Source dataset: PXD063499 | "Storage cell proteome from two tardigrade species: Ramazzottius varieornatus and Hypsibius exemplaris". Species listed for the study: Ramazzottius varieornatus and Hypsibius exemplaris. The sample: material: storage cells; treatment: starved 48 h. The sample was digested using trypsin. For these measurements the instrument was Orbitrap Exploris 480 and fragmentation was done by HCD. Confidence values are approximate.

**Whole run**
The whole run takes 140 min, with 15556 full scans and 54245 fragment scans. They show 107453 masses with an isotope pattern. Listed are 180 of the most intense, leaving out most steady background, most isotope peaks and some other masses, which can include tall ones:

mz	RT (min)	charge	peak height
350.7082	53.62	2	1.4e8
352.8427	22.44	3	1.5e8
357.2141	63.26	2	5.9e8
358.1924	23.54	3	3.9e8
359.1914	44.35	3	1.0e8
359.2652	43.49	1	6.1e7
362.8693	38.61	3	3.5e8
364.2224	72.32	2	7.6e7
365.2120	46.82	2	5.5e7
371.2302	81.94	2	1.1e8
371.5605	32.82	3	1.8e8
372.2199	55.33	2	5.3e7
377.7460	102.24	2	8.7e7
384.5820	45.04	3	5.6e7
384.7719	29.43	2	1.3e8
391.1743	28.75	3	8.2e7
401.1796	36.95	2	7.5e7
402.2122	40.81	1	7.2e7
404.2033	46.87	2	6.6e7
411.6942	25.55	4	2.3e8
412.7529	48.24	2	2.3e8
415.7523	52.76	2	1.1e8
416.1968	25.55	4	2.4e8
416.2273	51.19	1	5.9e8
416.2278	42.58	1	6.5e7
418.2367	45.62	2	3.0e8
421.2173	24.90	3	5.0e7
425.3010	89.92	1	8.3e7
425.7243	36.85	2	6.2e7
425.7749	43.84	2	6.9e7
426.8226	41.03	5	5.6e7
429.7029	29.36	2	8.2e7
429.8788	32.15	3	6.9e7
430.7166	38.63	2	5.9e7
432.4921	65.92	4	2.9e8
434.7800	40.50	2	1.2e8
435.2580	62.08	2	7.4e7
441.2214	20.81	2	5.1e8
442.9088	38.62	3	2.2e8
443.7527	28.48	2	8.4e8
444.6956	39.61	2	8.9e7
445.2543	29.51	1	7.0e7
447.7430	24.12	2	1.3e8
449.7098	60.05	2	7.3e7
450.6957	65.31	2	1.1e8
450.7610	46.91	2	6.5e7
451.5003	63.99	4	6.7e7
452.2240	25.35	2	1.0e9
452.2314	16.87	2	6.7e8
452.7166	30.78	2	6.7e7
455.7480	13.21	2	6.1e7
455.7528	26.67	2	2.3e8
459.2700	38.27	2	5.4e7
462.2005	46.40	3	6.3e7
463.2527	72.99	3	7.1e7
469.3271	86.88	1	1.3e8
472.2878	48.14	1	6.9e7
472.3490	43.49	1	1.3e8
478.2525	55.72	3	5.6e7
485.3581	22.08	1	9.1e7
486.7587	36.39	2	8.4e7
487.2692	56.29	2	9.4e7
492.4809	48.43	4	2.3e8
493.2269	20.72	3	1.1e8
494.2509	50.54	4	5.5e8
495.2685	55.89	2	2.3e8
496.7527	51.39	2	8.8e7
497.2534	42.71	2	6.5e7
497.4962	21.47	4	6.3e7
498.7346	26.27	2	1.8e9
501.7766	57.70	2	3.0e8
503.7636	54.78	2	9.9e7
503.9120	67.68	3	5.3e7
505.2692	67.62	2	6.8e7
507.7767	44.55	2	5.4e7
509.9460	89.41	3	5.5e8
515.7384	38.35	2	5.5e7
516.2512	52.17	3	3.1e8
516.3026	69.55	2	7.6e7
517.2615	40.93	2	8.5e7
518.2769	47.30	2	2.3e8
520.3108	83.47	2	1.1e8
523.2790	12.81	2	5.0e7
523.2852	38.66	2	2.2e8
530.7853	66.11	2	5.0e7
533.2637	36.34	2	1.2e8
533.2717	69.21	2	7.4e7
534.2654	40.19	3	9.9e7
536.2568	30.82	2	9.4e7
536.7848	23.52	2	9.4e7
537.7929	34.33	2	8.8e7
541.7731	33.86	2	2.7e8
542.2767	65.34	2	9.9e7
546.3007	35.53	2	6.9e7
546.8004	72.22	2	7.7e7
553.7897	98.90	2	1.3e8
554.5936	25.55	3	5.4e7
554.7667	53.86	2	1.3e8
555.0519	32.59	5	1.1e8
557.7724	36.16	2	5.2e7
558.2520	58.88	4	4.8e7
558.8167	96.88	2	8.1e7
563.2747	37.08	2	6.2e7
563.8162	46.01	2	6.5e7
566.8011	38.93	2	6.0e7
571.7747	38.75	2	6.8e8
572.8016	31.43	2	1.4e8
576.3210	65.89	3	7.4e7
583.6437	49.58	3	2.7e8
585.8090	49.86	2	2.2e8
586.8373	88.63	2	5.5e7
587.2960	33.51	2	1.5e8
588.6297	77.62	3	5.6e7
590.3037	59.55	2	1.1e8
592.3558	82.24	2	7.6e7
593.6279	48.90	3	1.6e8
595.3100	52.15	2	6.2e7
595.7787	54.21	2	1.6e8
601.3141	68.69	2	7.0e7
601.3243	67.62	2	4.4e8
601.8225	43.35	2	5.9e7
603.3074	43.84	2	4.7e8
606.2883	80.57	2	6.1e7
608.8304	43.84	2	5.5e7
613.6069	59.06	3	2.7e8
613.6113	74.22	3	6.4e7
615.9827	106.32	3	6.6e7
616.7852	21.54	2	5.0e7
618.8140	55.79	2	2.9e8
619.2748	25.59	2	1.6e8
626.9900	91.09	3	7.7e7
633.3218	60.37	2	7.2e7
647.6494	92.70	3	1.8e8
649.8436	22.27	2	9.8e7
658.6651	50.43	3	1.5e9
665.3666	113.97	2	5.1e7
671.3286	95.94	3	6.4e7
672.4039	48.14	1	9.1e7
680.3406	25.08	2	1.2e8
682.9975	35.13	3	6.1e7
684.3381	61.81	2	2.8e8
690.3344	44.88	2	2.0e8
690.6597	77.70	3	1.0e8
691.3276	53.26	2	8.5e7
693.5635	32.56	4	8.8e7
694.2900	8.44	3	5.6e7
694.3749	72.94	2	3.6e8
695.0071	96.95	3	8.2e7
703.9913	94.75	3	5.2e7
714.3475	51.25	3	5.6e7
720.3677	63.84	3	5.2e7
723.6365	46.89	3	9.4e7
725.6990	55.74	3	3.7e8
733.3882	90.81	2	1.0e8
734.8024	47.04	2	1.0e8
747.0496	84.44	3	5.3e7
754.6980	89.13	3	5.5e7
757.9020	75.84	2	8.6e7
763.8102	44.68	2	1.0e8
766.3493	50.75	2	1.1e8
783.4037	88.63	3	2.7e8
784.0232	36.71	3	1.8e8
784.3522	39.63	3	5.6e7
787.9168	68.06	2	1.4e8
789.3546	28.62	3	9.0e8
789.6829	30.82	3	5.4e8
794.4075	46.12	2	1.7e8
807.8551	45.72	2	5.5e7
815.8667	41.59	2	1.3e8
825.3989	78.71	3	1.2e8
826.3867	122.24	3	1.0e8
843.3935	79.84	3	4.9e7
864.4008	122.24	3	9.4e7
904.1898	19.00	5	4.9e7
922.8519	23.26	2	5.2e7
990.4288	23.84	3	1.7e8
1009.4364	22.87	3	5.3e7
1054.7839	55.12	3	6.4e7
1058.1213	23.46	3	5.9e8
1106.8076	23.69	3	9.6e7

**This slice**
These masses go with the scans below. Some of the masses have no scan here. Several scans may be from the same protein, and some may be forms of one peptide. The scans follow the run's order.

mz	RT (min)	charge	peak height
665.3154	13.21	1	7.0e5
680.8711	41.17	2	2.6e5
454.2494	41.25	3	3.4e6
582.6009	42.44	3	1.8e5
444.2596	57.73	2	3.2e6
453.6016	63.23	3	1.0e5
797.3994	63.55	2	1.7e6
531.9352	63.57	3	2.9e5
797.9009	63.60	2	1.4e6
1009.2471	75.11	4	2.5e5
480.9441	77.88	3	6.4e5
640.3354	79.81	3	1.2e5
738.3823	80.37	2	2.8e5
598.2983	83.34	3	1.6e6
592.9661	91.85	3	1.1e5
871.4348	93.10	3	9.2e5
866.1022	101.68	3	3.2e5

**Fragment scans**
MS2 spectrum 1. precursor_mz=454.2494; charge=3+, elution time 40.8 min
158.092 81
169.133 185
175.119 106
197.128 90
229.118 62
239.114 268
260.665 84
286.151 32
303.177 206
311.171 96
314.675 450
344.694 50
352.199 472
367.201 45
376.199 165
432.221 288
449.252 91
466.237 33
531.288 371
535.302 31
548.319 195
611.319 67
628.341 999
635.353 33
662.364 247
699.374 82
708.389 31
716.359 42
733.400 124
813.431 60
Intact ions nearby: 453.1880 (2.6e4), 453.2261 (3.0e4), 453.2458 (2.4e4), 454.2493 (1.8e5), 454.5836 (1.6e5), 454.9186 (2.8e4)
Fragment annotation: y1 at 175.119 | y2 at 303.177 | y3 at 432.221 | y4 at 531.288 | y5 at 628.341 | y5 2+ at 314.675 | y6 at 699.374 | b2 at 239.114 | b3 at 352.199 | b4 at 449.252 | b5 at 548.319 | b6 at 662.364 | b7 at 733.400 | b7 2+ at 367.201 | y1-NH3 at 158.092 | y2-NH3 at 286.151 | y5-NH3 at 611.319 | internal PV-CO at 169.133 | internal PV at 197.128 | internal VE at 229.118 | internal PVN at 311.171
Candidate: THLPVNAPVEQR
How sure: 99%

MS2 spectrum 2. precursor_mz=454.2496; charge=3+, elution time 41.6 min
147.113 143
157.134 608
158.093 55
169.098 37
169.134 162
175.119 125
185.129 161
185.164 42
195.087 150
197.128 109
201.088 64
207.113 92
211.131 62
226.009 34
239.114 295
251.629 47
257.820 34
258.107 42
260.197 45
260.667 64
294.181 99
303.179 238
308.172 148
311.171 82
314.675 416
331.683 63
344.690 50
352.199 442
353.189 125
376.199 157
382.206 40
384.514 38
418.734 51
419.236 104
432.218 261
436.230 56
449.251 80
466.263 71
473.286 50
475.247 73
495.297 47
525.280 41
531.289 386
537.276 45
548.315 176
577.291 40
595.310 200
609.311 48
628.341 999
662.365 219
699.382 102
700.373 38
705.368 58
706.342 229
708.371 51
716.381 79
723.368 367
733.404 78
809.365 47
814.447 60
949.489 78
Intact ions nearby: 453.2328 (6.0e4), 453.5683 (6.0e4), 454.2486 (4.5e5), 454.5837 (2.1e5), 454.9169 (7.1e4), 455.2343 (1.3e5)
The same precursor as scan 1. Shared peaks include that scan's b7, y1, y2, y3, y4, y5, y5 2+ and y6.
Fragment annotation: y1 at 175.119 | y2 at 303.179 | y3 at 432.218 | y4 at 531.289 | y5 at 628.341 | y5 2+ at 314.675 | y6 at 699.382 | b2 at 239.114 | b3 at 352.199 | b4 at 449.251 | b5 at 548.315 | b6 at 662.365 | b6 2+ at 331.683 | b7 at 733.404 | y1-NH3 at 158.093 | b7-NH3 at 716.381 | internal AP at 169.098 | internal PV-CO at 169.134 | internal PV at 197.128 | internal EQ at 258.107 | internal PVN at 311.171 | internal PVNA at 382.206
Candidate: THLPVNAPVEQR
How sure: 99%

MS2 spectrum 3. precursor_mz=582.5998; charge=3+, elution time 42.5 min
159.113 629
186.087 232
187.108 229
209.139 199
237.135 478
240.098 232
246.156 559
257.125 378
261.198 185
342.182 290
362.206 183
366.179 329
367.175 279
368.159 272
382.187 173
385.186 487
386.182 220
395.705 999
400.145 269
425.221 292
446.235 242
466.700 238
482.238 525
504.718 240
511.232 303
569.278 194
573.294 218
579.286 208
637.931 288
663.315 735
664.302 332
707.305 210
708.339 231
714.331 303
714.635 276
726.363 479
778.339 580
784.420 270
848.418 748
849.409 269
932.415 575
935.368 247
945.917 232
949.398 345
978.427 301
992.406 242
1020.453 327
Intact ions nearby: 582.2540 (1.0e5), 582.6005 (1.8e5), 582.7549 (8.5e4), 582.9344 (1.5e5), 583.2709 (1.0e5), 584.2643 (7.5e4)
Fragment annotation: y3 at 362.206 | y6 at 663.315 | y7 at 778.339 | y9 at 949.398 | y10 at 1020.453 | b2 at 257.125 | b3 at 385.186 | b4 at 482.238 | b5 at 579.286 | b6 at 726.363 | y9-NH3 2+ at 466.700 | b2-NH3 at 240.098 | b3-H2O at 367.175 | b3-NH3 at 368.159 | b6-H2O at 708.339 | internal PPF at 342.182
Candidate: QQQPPFAGNN(deam)GPM(ox)SQK
How sure: 95%

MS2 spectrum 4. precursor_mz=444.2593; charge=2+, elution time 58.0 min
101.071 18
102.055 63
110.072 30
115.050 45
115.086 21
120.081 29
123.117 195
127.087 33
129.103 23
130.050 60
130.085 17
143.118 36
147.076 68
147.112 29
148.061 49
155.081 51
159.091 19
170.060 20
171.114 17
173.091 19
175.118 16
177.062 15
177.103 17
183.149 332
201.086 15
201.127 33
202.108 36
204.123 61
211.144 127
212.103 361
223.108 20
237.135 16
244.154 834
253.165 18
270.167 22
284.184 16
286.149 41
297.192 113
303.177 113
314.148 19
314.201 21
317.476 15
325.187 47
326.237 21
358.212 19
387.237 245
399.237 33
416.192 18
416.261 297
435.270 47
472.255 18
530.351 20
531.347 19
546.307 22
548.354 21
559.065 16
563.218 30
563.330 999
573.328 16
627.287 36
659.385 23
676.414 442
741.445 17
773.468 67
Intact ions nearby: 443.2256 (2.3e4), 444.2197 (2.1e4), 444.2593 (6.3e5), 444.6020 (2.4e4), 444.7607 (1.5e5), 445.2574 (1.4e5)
Fragment annotation: y1 at 147.076 | y2 at 303.177 | y3 at 416.261 | y4 at 563.330 | y5 at 676.414 | y6 at 773.468 | y6 2+ at 387.237 | b2 at 115.050 | b3 at 212.103 | b4 at 325.187 | b5 at 472.255 | b7 at 741.445 | y1-NH3 at 130.050 | y2-NH3 at 286.149 | y3-NH3 at 399.237 | y4-NH3 at 546.307 | y5-NH3 at 659.385 | a4 at 297.192 | internal GP-CO at 127.087 | internal GP at 155.081 | internal PL-CO at 183.149 | internal PL at 211.144 | internal PLF at 358.212 | Imm-Q at 101.071 | Imm-F at 120.081
Candidate: GGPLFIRQ
How sure: 99%

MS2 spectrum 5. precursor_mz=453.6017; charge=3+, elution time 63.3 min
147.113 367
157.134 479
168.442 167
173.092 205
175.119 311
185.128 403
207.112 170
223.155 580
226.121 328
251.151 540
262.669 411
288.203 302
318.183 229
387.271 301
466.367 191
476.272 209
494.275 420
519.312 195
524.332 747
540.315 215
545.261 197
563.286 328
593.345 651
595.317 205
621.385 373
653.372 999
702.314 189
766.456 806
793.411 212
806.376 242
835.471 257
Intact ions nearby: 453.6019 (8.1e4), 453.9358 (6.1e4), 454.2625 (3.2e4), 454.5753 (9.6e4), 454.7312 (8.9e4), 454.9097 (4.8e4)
Fragment annotation: y1 at 175.119 | y2 at 288.203 | y3 at 387.271 | y4 at 524.332 | y4 2+ at 262.669 | y5 at 653.372 | y6 at 766.456 | y9 2+ at 519.312 | b2 at 251.151 | b5 at 494.275 | b6 at 593.345 | b8 at 835.471 | y5-H2O 2+ at 318.183 | a2 at 223.155 | internal LA-CO at 157.134 | internal AT at 173.092 | internal LA at 185.128
Candidate: HLATAVIEHVLR
How sure: 99%

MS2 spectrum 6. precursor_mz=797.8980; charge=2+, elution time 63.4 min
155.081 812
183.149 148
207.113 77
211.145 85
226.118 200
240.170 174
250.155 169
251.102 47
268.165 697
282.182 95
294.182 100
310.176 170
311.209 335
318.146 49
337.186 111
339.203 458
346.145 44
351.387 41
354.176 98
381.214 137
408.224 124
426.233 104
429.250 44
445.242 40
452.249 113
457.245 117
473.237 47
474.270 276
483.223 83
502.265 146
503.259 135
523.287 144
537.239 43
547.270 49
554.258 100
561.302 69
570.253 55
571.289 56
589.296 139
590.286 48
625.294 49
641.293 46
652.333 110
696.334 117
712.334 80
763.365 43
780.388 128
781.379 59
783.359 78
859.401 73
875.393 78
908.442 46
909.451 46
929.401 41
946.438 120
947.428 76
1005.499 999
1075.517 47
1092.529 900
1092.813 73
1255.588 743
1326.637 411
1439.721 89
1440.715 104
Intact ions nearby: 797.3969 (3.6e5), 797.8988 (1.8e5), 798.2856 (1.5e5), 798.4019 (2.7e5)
Fragment annotation: y2 at 310.176 | y3 at 381.214 | y4 at 452.249 | y5 at 523.287 | y6 at 652.333 | y7 at 780.388 | y8 at 908.442 | y9 at 1005.499 | y9 2+ at 503.259 | y10 at 1092.529 | y11 at 1255.588 | y12 at 1326.637 | y13 at 1439.721 | b2 at 155.081 | b3 at 268.165 | b4 at 339.203 | b5 at 502.265 | b6 at 589.296 | y7-NH3 at 763.365 | y10-NH3 at 1075.517 | b3-H2O at 250.155 | b6-H2O at 571.289 | a3 at 240.170 | a4 at 311.209 | a5 at 474.270 | a6 at 561.302 | internal PL-CO at 183.149 | internal PL at 211.145 | internal PQ at 226.118 | internal YS at 251.102 | internal PLA at 282.182 | internal PQQ at 354.176 | internal PLAY at 445.242 | internal PQQE at 483.223 | internal PQQEA at 554.258 | internal PQQEAA at 625.294 | y8 isotope at 909.451 | y13 isotope at 1440.715
Candidate: GPLAYSPQQEAAAYK at M+1
How sure: 99%

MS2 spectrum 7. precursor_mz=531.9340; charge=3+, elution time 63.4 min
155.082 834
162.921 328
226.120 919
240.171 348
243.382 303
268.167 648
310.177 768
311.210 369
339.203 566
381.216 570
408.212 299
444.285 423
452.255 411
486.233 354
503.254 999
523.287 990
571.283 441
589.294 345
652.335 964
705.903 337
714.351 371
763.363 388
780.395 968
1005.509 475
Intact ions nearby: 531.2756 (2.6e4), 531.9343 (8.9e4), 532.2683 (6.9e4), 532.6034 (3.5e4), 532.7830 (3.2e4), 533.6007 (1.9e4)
Fragment annotation: y2 at 310.177 | y3 at 381.216 | y4 at 452.255 | y5 at 523.287 | y6 at 652.335 | y7 at 780.395 | y9 at 1005.509 | y9 2+ at 503.254 | b2 at 155.082 | b3 at 268.167 | b4 at 339.203 | b6 at 589.294 | y7-NH3 at 763.363 | b6-H2O at 571.283 | a3 at 240.171 | a4 at 311.210 | internal PQ at 226.120
Candidate: GPLAYSPQQEAAAYK
How sure: 99%

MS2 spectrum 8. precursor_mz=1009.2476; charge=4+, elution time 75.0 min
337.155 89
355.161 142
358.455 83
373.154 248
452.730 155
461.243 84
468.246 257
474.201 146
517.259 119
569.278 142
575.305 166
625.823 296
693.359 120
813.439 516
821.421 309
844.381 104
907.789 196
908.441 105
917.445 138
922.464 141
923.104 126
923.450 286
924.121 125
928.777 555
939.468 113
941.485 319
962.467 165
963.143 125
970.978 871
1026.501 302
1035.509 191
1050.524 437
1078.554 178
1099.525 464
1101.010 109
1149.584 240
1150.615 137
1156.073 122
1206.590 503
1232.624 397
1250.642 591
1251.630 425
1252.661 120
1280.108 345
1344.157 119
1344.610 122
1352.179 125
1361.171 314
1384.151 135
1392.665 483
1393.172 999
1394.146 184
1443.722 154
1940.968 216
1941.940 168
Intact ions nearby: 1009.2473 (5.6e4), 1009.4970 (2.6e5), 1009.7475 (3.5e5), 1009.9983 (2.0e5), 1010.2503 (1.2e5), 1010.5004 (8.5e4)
Fragment annotation: y6 at 813.439 | y7 at 941.485 | y8 at 1078.554 | y15 at 1940.968 | y15 2+ at 970.978 | y17 2+ at 1099.525 | y18 2+ at 1156.073 | y19 2+ at 1206.590 | y20 2+ at 1280.108 | y21 2+ at 1344.157 | y22 2+ at 1392.665 | y22 3+ at 928.777 | y23 3+ at 962.467 | b4 at 468.246 | b6 at 693.359 | b7 at 821.421 | b8 at 922.464 | b9 at 1050.524 | b10 at 1149.584 | b11 at 1250.642 | y16-NH3 2+ at 1026.501 | y22-NH3 2+ at 1384.151 | b11-H2O at 1232.624 | internal PEQ at 355.161 | internal PQM(ox) at 373.154 | internal TPQM(ox) at 474.201 | y22 2+ isotope at 1393.172
Candidate: LPEQPQQTQVTPQM(ox)TLEQPQYAQQFHQPLQYHR
How sure: 90%
Competing matches: PLEQPQQTQVTPQM(ox)TLEQPQYAQQFHQPLQYHR (prob. 5%)

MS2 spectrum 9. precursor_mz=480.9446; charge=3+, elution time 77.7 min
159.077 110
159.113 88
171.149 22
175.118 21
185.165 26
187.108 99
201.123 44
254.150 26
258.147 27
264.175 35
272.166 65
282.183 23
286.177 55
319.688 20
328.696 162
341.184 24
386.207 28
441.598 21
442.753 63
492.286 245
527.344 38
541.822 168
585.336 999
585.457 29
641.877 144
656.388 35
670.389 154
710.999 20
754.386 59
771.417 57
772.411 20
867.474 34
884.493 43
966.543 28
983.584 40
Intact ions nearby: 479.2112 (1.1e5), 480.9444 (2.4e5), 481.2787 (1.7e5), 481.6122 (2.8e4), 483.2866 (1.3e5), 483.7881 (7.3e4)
Fragment annotation: y1 at 175.118 | y4 at 527.344 | y4 2+ at 264.175 | y5 at 656.388 | y5 2+ at 328.696 | y6 at 771.417 | y6 2+ at 386.207 | y7 at 884.493 | y7 2+ at 442.753 | y8 2+ at 492.286 | y9 2+ at 541.822 | y11 2+ at 641.877 | y12 2+ at 670.389 | b2 at 159.077 | b3 at 272.166 | b11 2+ at 585.336 | y5-H2O 2+ at 319.688 | y6-NH3 at 754.386 | y7-NH3 at 867.474 | y8-NH3 at 966.543 | b3-H2O at 254.150 | b4-H2O at 341.184 | internal SV-CO at 159.113 | internal SV at 187.108 | internal IS at 201.123 | internal GIS at 258.147 | internal SVV at 286.177
Candidate: TGISVVLDEVRPR
How sure: 99%

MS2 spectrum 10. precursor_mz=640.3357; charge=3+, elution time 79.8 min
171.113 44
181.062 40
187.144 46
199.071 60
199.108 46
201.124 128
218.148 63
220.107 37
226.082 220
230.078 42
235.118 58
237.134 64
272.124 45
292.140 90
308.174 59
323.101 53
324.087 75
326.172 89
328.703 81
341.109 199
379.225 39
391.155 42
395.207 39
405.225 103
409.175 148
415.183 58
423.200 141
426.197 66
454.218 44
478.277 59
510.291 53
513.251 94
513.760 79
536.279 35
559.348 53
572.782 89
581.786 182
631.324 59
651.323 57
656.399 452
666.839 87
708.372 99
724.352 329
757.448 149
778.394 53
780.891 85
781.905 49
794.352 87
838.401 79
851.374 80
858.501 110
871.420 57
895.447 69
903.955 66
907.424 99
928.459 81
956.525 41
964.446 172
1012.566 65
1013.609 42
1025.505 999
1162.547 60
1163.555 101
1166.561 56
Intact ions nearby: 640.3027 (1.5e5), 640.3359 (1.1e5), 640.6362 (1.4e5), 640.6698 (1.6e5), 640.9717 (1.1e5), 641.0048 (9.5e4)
Fragment annotation: y2 at 218.148 | y5 at 559.348 | y6 at 656.399 | y6 2+ at 328.703 | y7 at 757.448 | y7 2+ at 379.225 | y8 at 858.501 | y9 2+ at 478.277 | y10 at 1012.566 | b4 at 405.225 | b6 at 631.324 | b7 at 778.394 | b8 at 907.424 | b8 2+ at 454.218 | b9 at 964.446 | b11 at 1162.547 | b11 2+ at 581.786 | y2-NH3 at 201.124 | b11-H2O 2+ at 572.782 | internal PGH at 292.140 | internal PLD at 326.172 | internal PTTPL at 510.291
Candidate: LPGHPEFEGPTTPLDLAK
How sure: 99%

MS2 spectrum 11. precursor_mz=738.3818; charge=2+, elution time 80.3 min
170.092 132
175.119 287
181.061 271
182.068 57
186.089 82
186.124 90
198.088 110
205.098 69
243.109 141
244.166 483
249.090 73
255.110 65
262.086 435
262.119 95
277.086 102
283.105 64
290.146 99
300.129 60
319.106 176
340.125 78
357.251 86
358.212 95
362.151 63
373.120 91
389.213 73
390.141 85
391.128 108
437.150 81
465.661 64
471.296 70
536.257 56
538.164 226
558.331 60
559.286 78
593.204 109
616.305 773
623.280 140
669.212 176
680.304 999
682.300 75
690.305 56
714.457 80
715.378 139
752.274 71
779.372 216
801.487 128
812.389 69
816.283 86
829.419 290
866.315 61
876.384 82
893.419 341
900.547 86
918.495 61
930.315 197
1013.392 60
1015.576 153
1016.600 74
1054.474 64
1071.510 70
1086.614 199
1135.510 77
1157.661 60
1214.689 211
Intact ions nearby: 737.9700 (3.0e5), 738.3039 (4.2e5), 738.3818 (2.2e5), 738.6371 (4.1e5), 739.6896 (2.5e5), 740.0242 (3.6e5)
Fragment annotation: y2 at 244.166 | y3 at 357.251 | y6 at 714.457 | y7 at 801.487 | y8 at 900.547 | y9 at 1015.576 | y10 at 1086.614 | y11 at 1157.661 | y12 at 1214.689 | b2 at 262.086 | b3 at 319.106 | b4 at 390.141 | b2-CH4SO at 198.088 | b3-CH4SO at 255.110 | b4-NH3 at 373.120 | a4 at 362.151 | internal PIF at 358.212 | internal PIFI at 471.296
Candidate: NM(ox)GAADVSPIFIPK
How sure: 99%

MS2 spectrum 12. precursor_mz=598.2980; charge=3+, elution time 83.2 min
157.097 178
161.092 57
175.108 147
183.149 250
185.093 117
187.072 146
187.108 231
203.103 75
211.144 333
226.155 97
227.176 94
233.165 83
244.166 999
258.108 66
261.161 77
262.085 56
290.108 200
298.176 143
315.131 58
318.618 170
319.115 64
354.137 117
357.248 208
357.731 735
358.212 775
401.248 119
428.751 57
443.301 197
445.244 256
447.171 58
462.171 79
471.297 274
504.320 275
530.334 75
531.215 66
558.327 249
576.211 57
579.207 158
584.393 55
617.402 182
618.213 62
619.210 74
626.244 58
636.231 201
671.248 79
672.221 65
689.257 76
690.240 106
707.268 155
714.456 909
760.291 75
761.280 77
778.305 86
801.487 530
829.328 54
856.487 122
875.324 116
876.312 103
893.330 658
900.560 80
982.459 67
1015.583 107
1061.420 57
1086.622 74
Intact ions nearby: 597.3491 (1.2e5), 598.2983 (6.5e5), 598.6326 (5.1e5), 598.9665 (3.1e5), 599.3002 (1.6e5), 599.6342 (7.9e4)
Relative to scan 11, this peptide measures about 317.12 Da heavier. Shared peaks include scan 11's y2, y3, y6, y7, y8, y9 and y10. Shifted by that mass: scan 11's b2 to 579.207 (b5 here), b3 to 636.231 (b6 here), b4 to 707.268 (b7 here).
Fragment annotation: y2 at 244.166 | y3 at 357.248 | y4 at 504.320 | y5 at 617.402 | y6 at 714.456 | y6 2+ at 357.731 | y7 at 801.487 | y7 2+ at 401.248 | y8 at 900.560 | y9 at 1015.583 | y10 at 1086.622 | b2 at 203.103 | b5 at 579.207 | b6 at 636.231 | b7 at 707.268 | b8 at 778.305 | b9 at 893.330 | y2-H2O at 226.155 | b2-H2O at 185.093 | b6-NH3 at 619.210 | b7-H2O at 689.257 | b7-NH3 at 690.240 | b8-H2O at 760.291 | b8-NH3 at 761.280 | b9-CH4SO at 829.328 | b9-H2O at 875.324 | b9-NH3 at 876.312 | b11-H2O at 1061.420 | a2 at 175.108 | internal PI-CO at 183.149 | internal AD at 187.072 | internal VS at 187.108 | internal PI at 211.144 | internal IF-CO at 233.165 | internal AAD at 258.108 | internal IF at 261.161 | internal NM(ox) at 262.085 | internal SPI at 298.176 | internal GAAD at 315.131 | internal PIF at 358.212 | internal SPIF at 445.244 | internal PIFI at 471.297
Candidate: TTDNM(ox)GAADVSPIFIPK
How sure: 99%

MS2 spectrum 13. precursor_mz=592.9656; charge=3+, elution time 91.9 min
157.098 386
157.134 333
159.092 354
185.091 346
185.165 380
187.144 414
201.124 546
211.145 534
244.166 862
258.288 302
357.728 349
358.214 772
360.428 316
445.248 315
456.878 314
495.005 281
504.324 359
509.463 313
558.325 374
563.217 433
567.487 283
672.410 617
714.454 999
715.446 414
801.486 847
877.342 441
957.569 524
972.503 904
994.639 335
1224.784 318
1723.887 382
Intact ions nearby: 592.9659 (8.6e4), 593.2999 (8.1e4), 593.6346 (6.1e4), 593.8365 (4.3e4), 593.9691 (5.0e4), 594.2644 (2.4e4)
Relative to scan 12, the neutral mass is about 16.00 Da lighter. Shared peaks include that scan's y2, y4, y6, y6 2+ and y7. Shifted by that mass: scan 12's b5 to 563.217, b9 to 877.342.
Fragment annotation: y2 at 244.166 | y4 at 504.324 | y6 at 714.454 | y6 2+ at 357.728 | y7 at 801.486 | b5 at 563.217 | b9 at 877.342 | b2-H2O at 185.091 | internal PIF at 358.214 | internal SPIF at 445.248
Candidate: TTDNMGAADVSPIFIPK
How sure: 90%

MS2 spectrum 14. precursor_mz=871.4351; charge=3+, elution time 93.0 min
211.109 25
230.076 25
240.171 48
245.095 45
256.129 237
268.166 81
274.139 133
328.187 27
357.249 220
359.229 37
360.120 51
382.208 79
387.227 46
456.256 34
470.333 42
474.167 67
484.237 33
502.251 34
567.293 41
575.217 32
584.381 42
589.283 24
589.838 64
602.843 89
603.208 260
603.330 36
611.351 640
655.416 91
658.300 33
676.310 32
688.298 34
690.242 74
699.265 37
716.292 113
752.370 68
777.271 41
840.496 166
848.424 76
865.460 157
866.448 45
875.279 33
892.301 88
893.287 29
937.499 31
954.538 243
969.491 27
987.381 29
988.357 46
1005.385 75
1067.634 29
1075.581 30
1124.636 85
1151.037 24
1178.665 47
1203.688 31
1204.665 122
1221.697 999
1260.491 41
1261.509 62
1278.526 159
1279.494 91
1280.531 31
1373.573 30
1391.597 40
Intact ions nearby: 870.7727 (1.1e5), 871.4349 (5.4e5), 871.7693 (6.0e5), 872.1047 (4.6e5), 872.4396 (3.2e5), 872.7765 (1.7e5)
Fragment annotation: y3 at 357.249 | y4 at 470.333 | y5 at 584.381 | y6 at 655.416 | y8 at 840.496 | y9 at 954.538 | y10 at 1067.634 | y11 at 1124.636 | y12 at 1221.697 | y12 2+ at 611.351 | b3 at 274.139 | b4 at 387.227 | b5 at 502.251 | b6 at 589.283 | b7 at 676.310 | b12 at 1278.526 | b13 at 1391.597 | y9-NH3 at 937.499 | y12-NH3 at 1204.665 | y12-NH3 2+ at 602.843 | b3-H2O at 256.129 | b5-H2O at 484.237 | b7-H2O at 658.300 | b12-H2O at 1260.491 | b12-NH3 at 1261.509 | b13-H2O at 1373.573 | a4 at 359.229 | internal DN at 230.076 | internal PM(ox) at 245.095 | internal IPG at 268.166 | internal VID at 328.187 | internal PM(ox)D at 360.120 | internal PGIN at 382.208 | internal PM(ox)DN at 474.167 | internal PGINGQ at 567.293 | internal PM(ox)DNE at 603.208 | internal PM(ox)DNEI at 716.292
Candidate: SSVIDSSPM(ox)DNEIPGINGQANLPLK
How sure: 99%

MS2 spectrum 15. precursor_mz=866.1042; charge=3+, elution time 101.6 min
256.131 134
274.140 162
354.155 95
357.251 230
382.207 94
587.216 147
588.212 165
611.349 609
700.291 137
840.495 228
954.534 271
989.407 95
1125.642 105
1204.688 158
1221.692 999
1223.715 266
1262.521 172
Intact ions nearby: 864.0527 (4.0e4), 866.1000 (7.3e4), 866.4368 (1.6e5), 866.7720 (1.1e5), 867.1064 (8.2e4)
Against scan 14, this peptide measures about 15.99 Da lighter. Shared peaks include scan 14's b3, y3, y8, y9, y12 and y12 2+. Moved by the same mass: that scan's b12 to 1262.521.
Fragment annotation: y3 at 357.251 | y8 at 840.495 | y9 at 954.534 | y12 at 1221.692 | y12 2+ at 611.349 | b3 at 274.140 | b12 at 1262.521 | b3-H2O at 256.131 | internal PGIN at 382.207 | internal PMDNE at 587.216
Candidate: SSVIDSSPMDNEIPGINGQANLPLK
How sure: 90%

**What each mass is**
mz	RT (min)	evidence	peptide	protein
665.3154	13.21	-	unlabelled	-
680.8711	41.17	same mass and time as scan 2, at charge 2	THLPVNAPVEQR	Uncharacterized protein (A0A1D1W563)
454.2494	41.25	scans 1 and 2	THLPVNAPVEQR	Uncharacterized protein (A0A1D1W563)
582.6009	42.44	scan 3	QQQPPFAGNN(deam)GPM(ox)SQK	Uncharacterized protein (A0A1D1W563)
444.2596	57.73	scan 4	GGPLFIRQ	Uncharacterized protein (A0A1D1W563)
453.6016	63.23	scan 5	HLATAVIEHVLR	Uncharacterized protein (A0A1D1W563)
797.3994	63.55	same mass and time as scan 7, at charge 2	GPLAYSPQQEAAAYK	Uncharacterized protein (A0A1D1W563)
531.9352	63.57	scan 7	GPLAYSPQQEAAAYK	Uncharacterized protein (A0A1D1W563)
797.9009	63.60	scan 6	GPLAYSPQQEAAAYK at M+1	Uncharacterized protein (A0A1D1W563)
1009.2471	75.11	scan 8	LPEQPQQTQVTPQM(ox)TLEQPQYAQQFHQPLQYHR	Uncharacterized protein (A0A1D1W563)
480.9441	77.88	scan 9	TGISVVLDEVRPR	Uncharacterized protein (A0A1D1W563)
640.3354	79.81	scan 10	LPGHPEFEGPTTPLDLAK	Uncharacterized protein (A0A1D1W563)
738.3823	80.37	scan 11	NM(ox)GAADVSPIFIPK	Uncharacterized protein (A0A1D1W563)
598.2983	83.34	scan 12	TTDNM(ox)GAADVSPIFIPK	Uncharacterized protein (A0A1D1W563)
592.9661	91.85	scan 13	TTDNMGAADVSPIFIPK	Uncharacterized protein (A0A1D1W563)
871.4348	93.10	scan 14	SSVIDSSPM(ox)DNEIPGINGQANLPLK	Uncharacterized protein (A0A1D1W563)
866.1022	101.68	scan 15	SSVIDSSPMDNEIPGINGQANLPLK	Uncharacterized protein (A0A1D1W563)

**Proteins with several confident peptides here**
- Scans 1, 2, 3, 4, 5, 6, 7, 8, 9, 10, 11, 12, 13, 14 and 15: 11 peptides of Uncharacterized protein (RvY_16530-1, A0A1D1W563). These scans cover residues 28-81, 291-320, 351-363, 484-498, 586-634 and 740-747 of its 747 residues.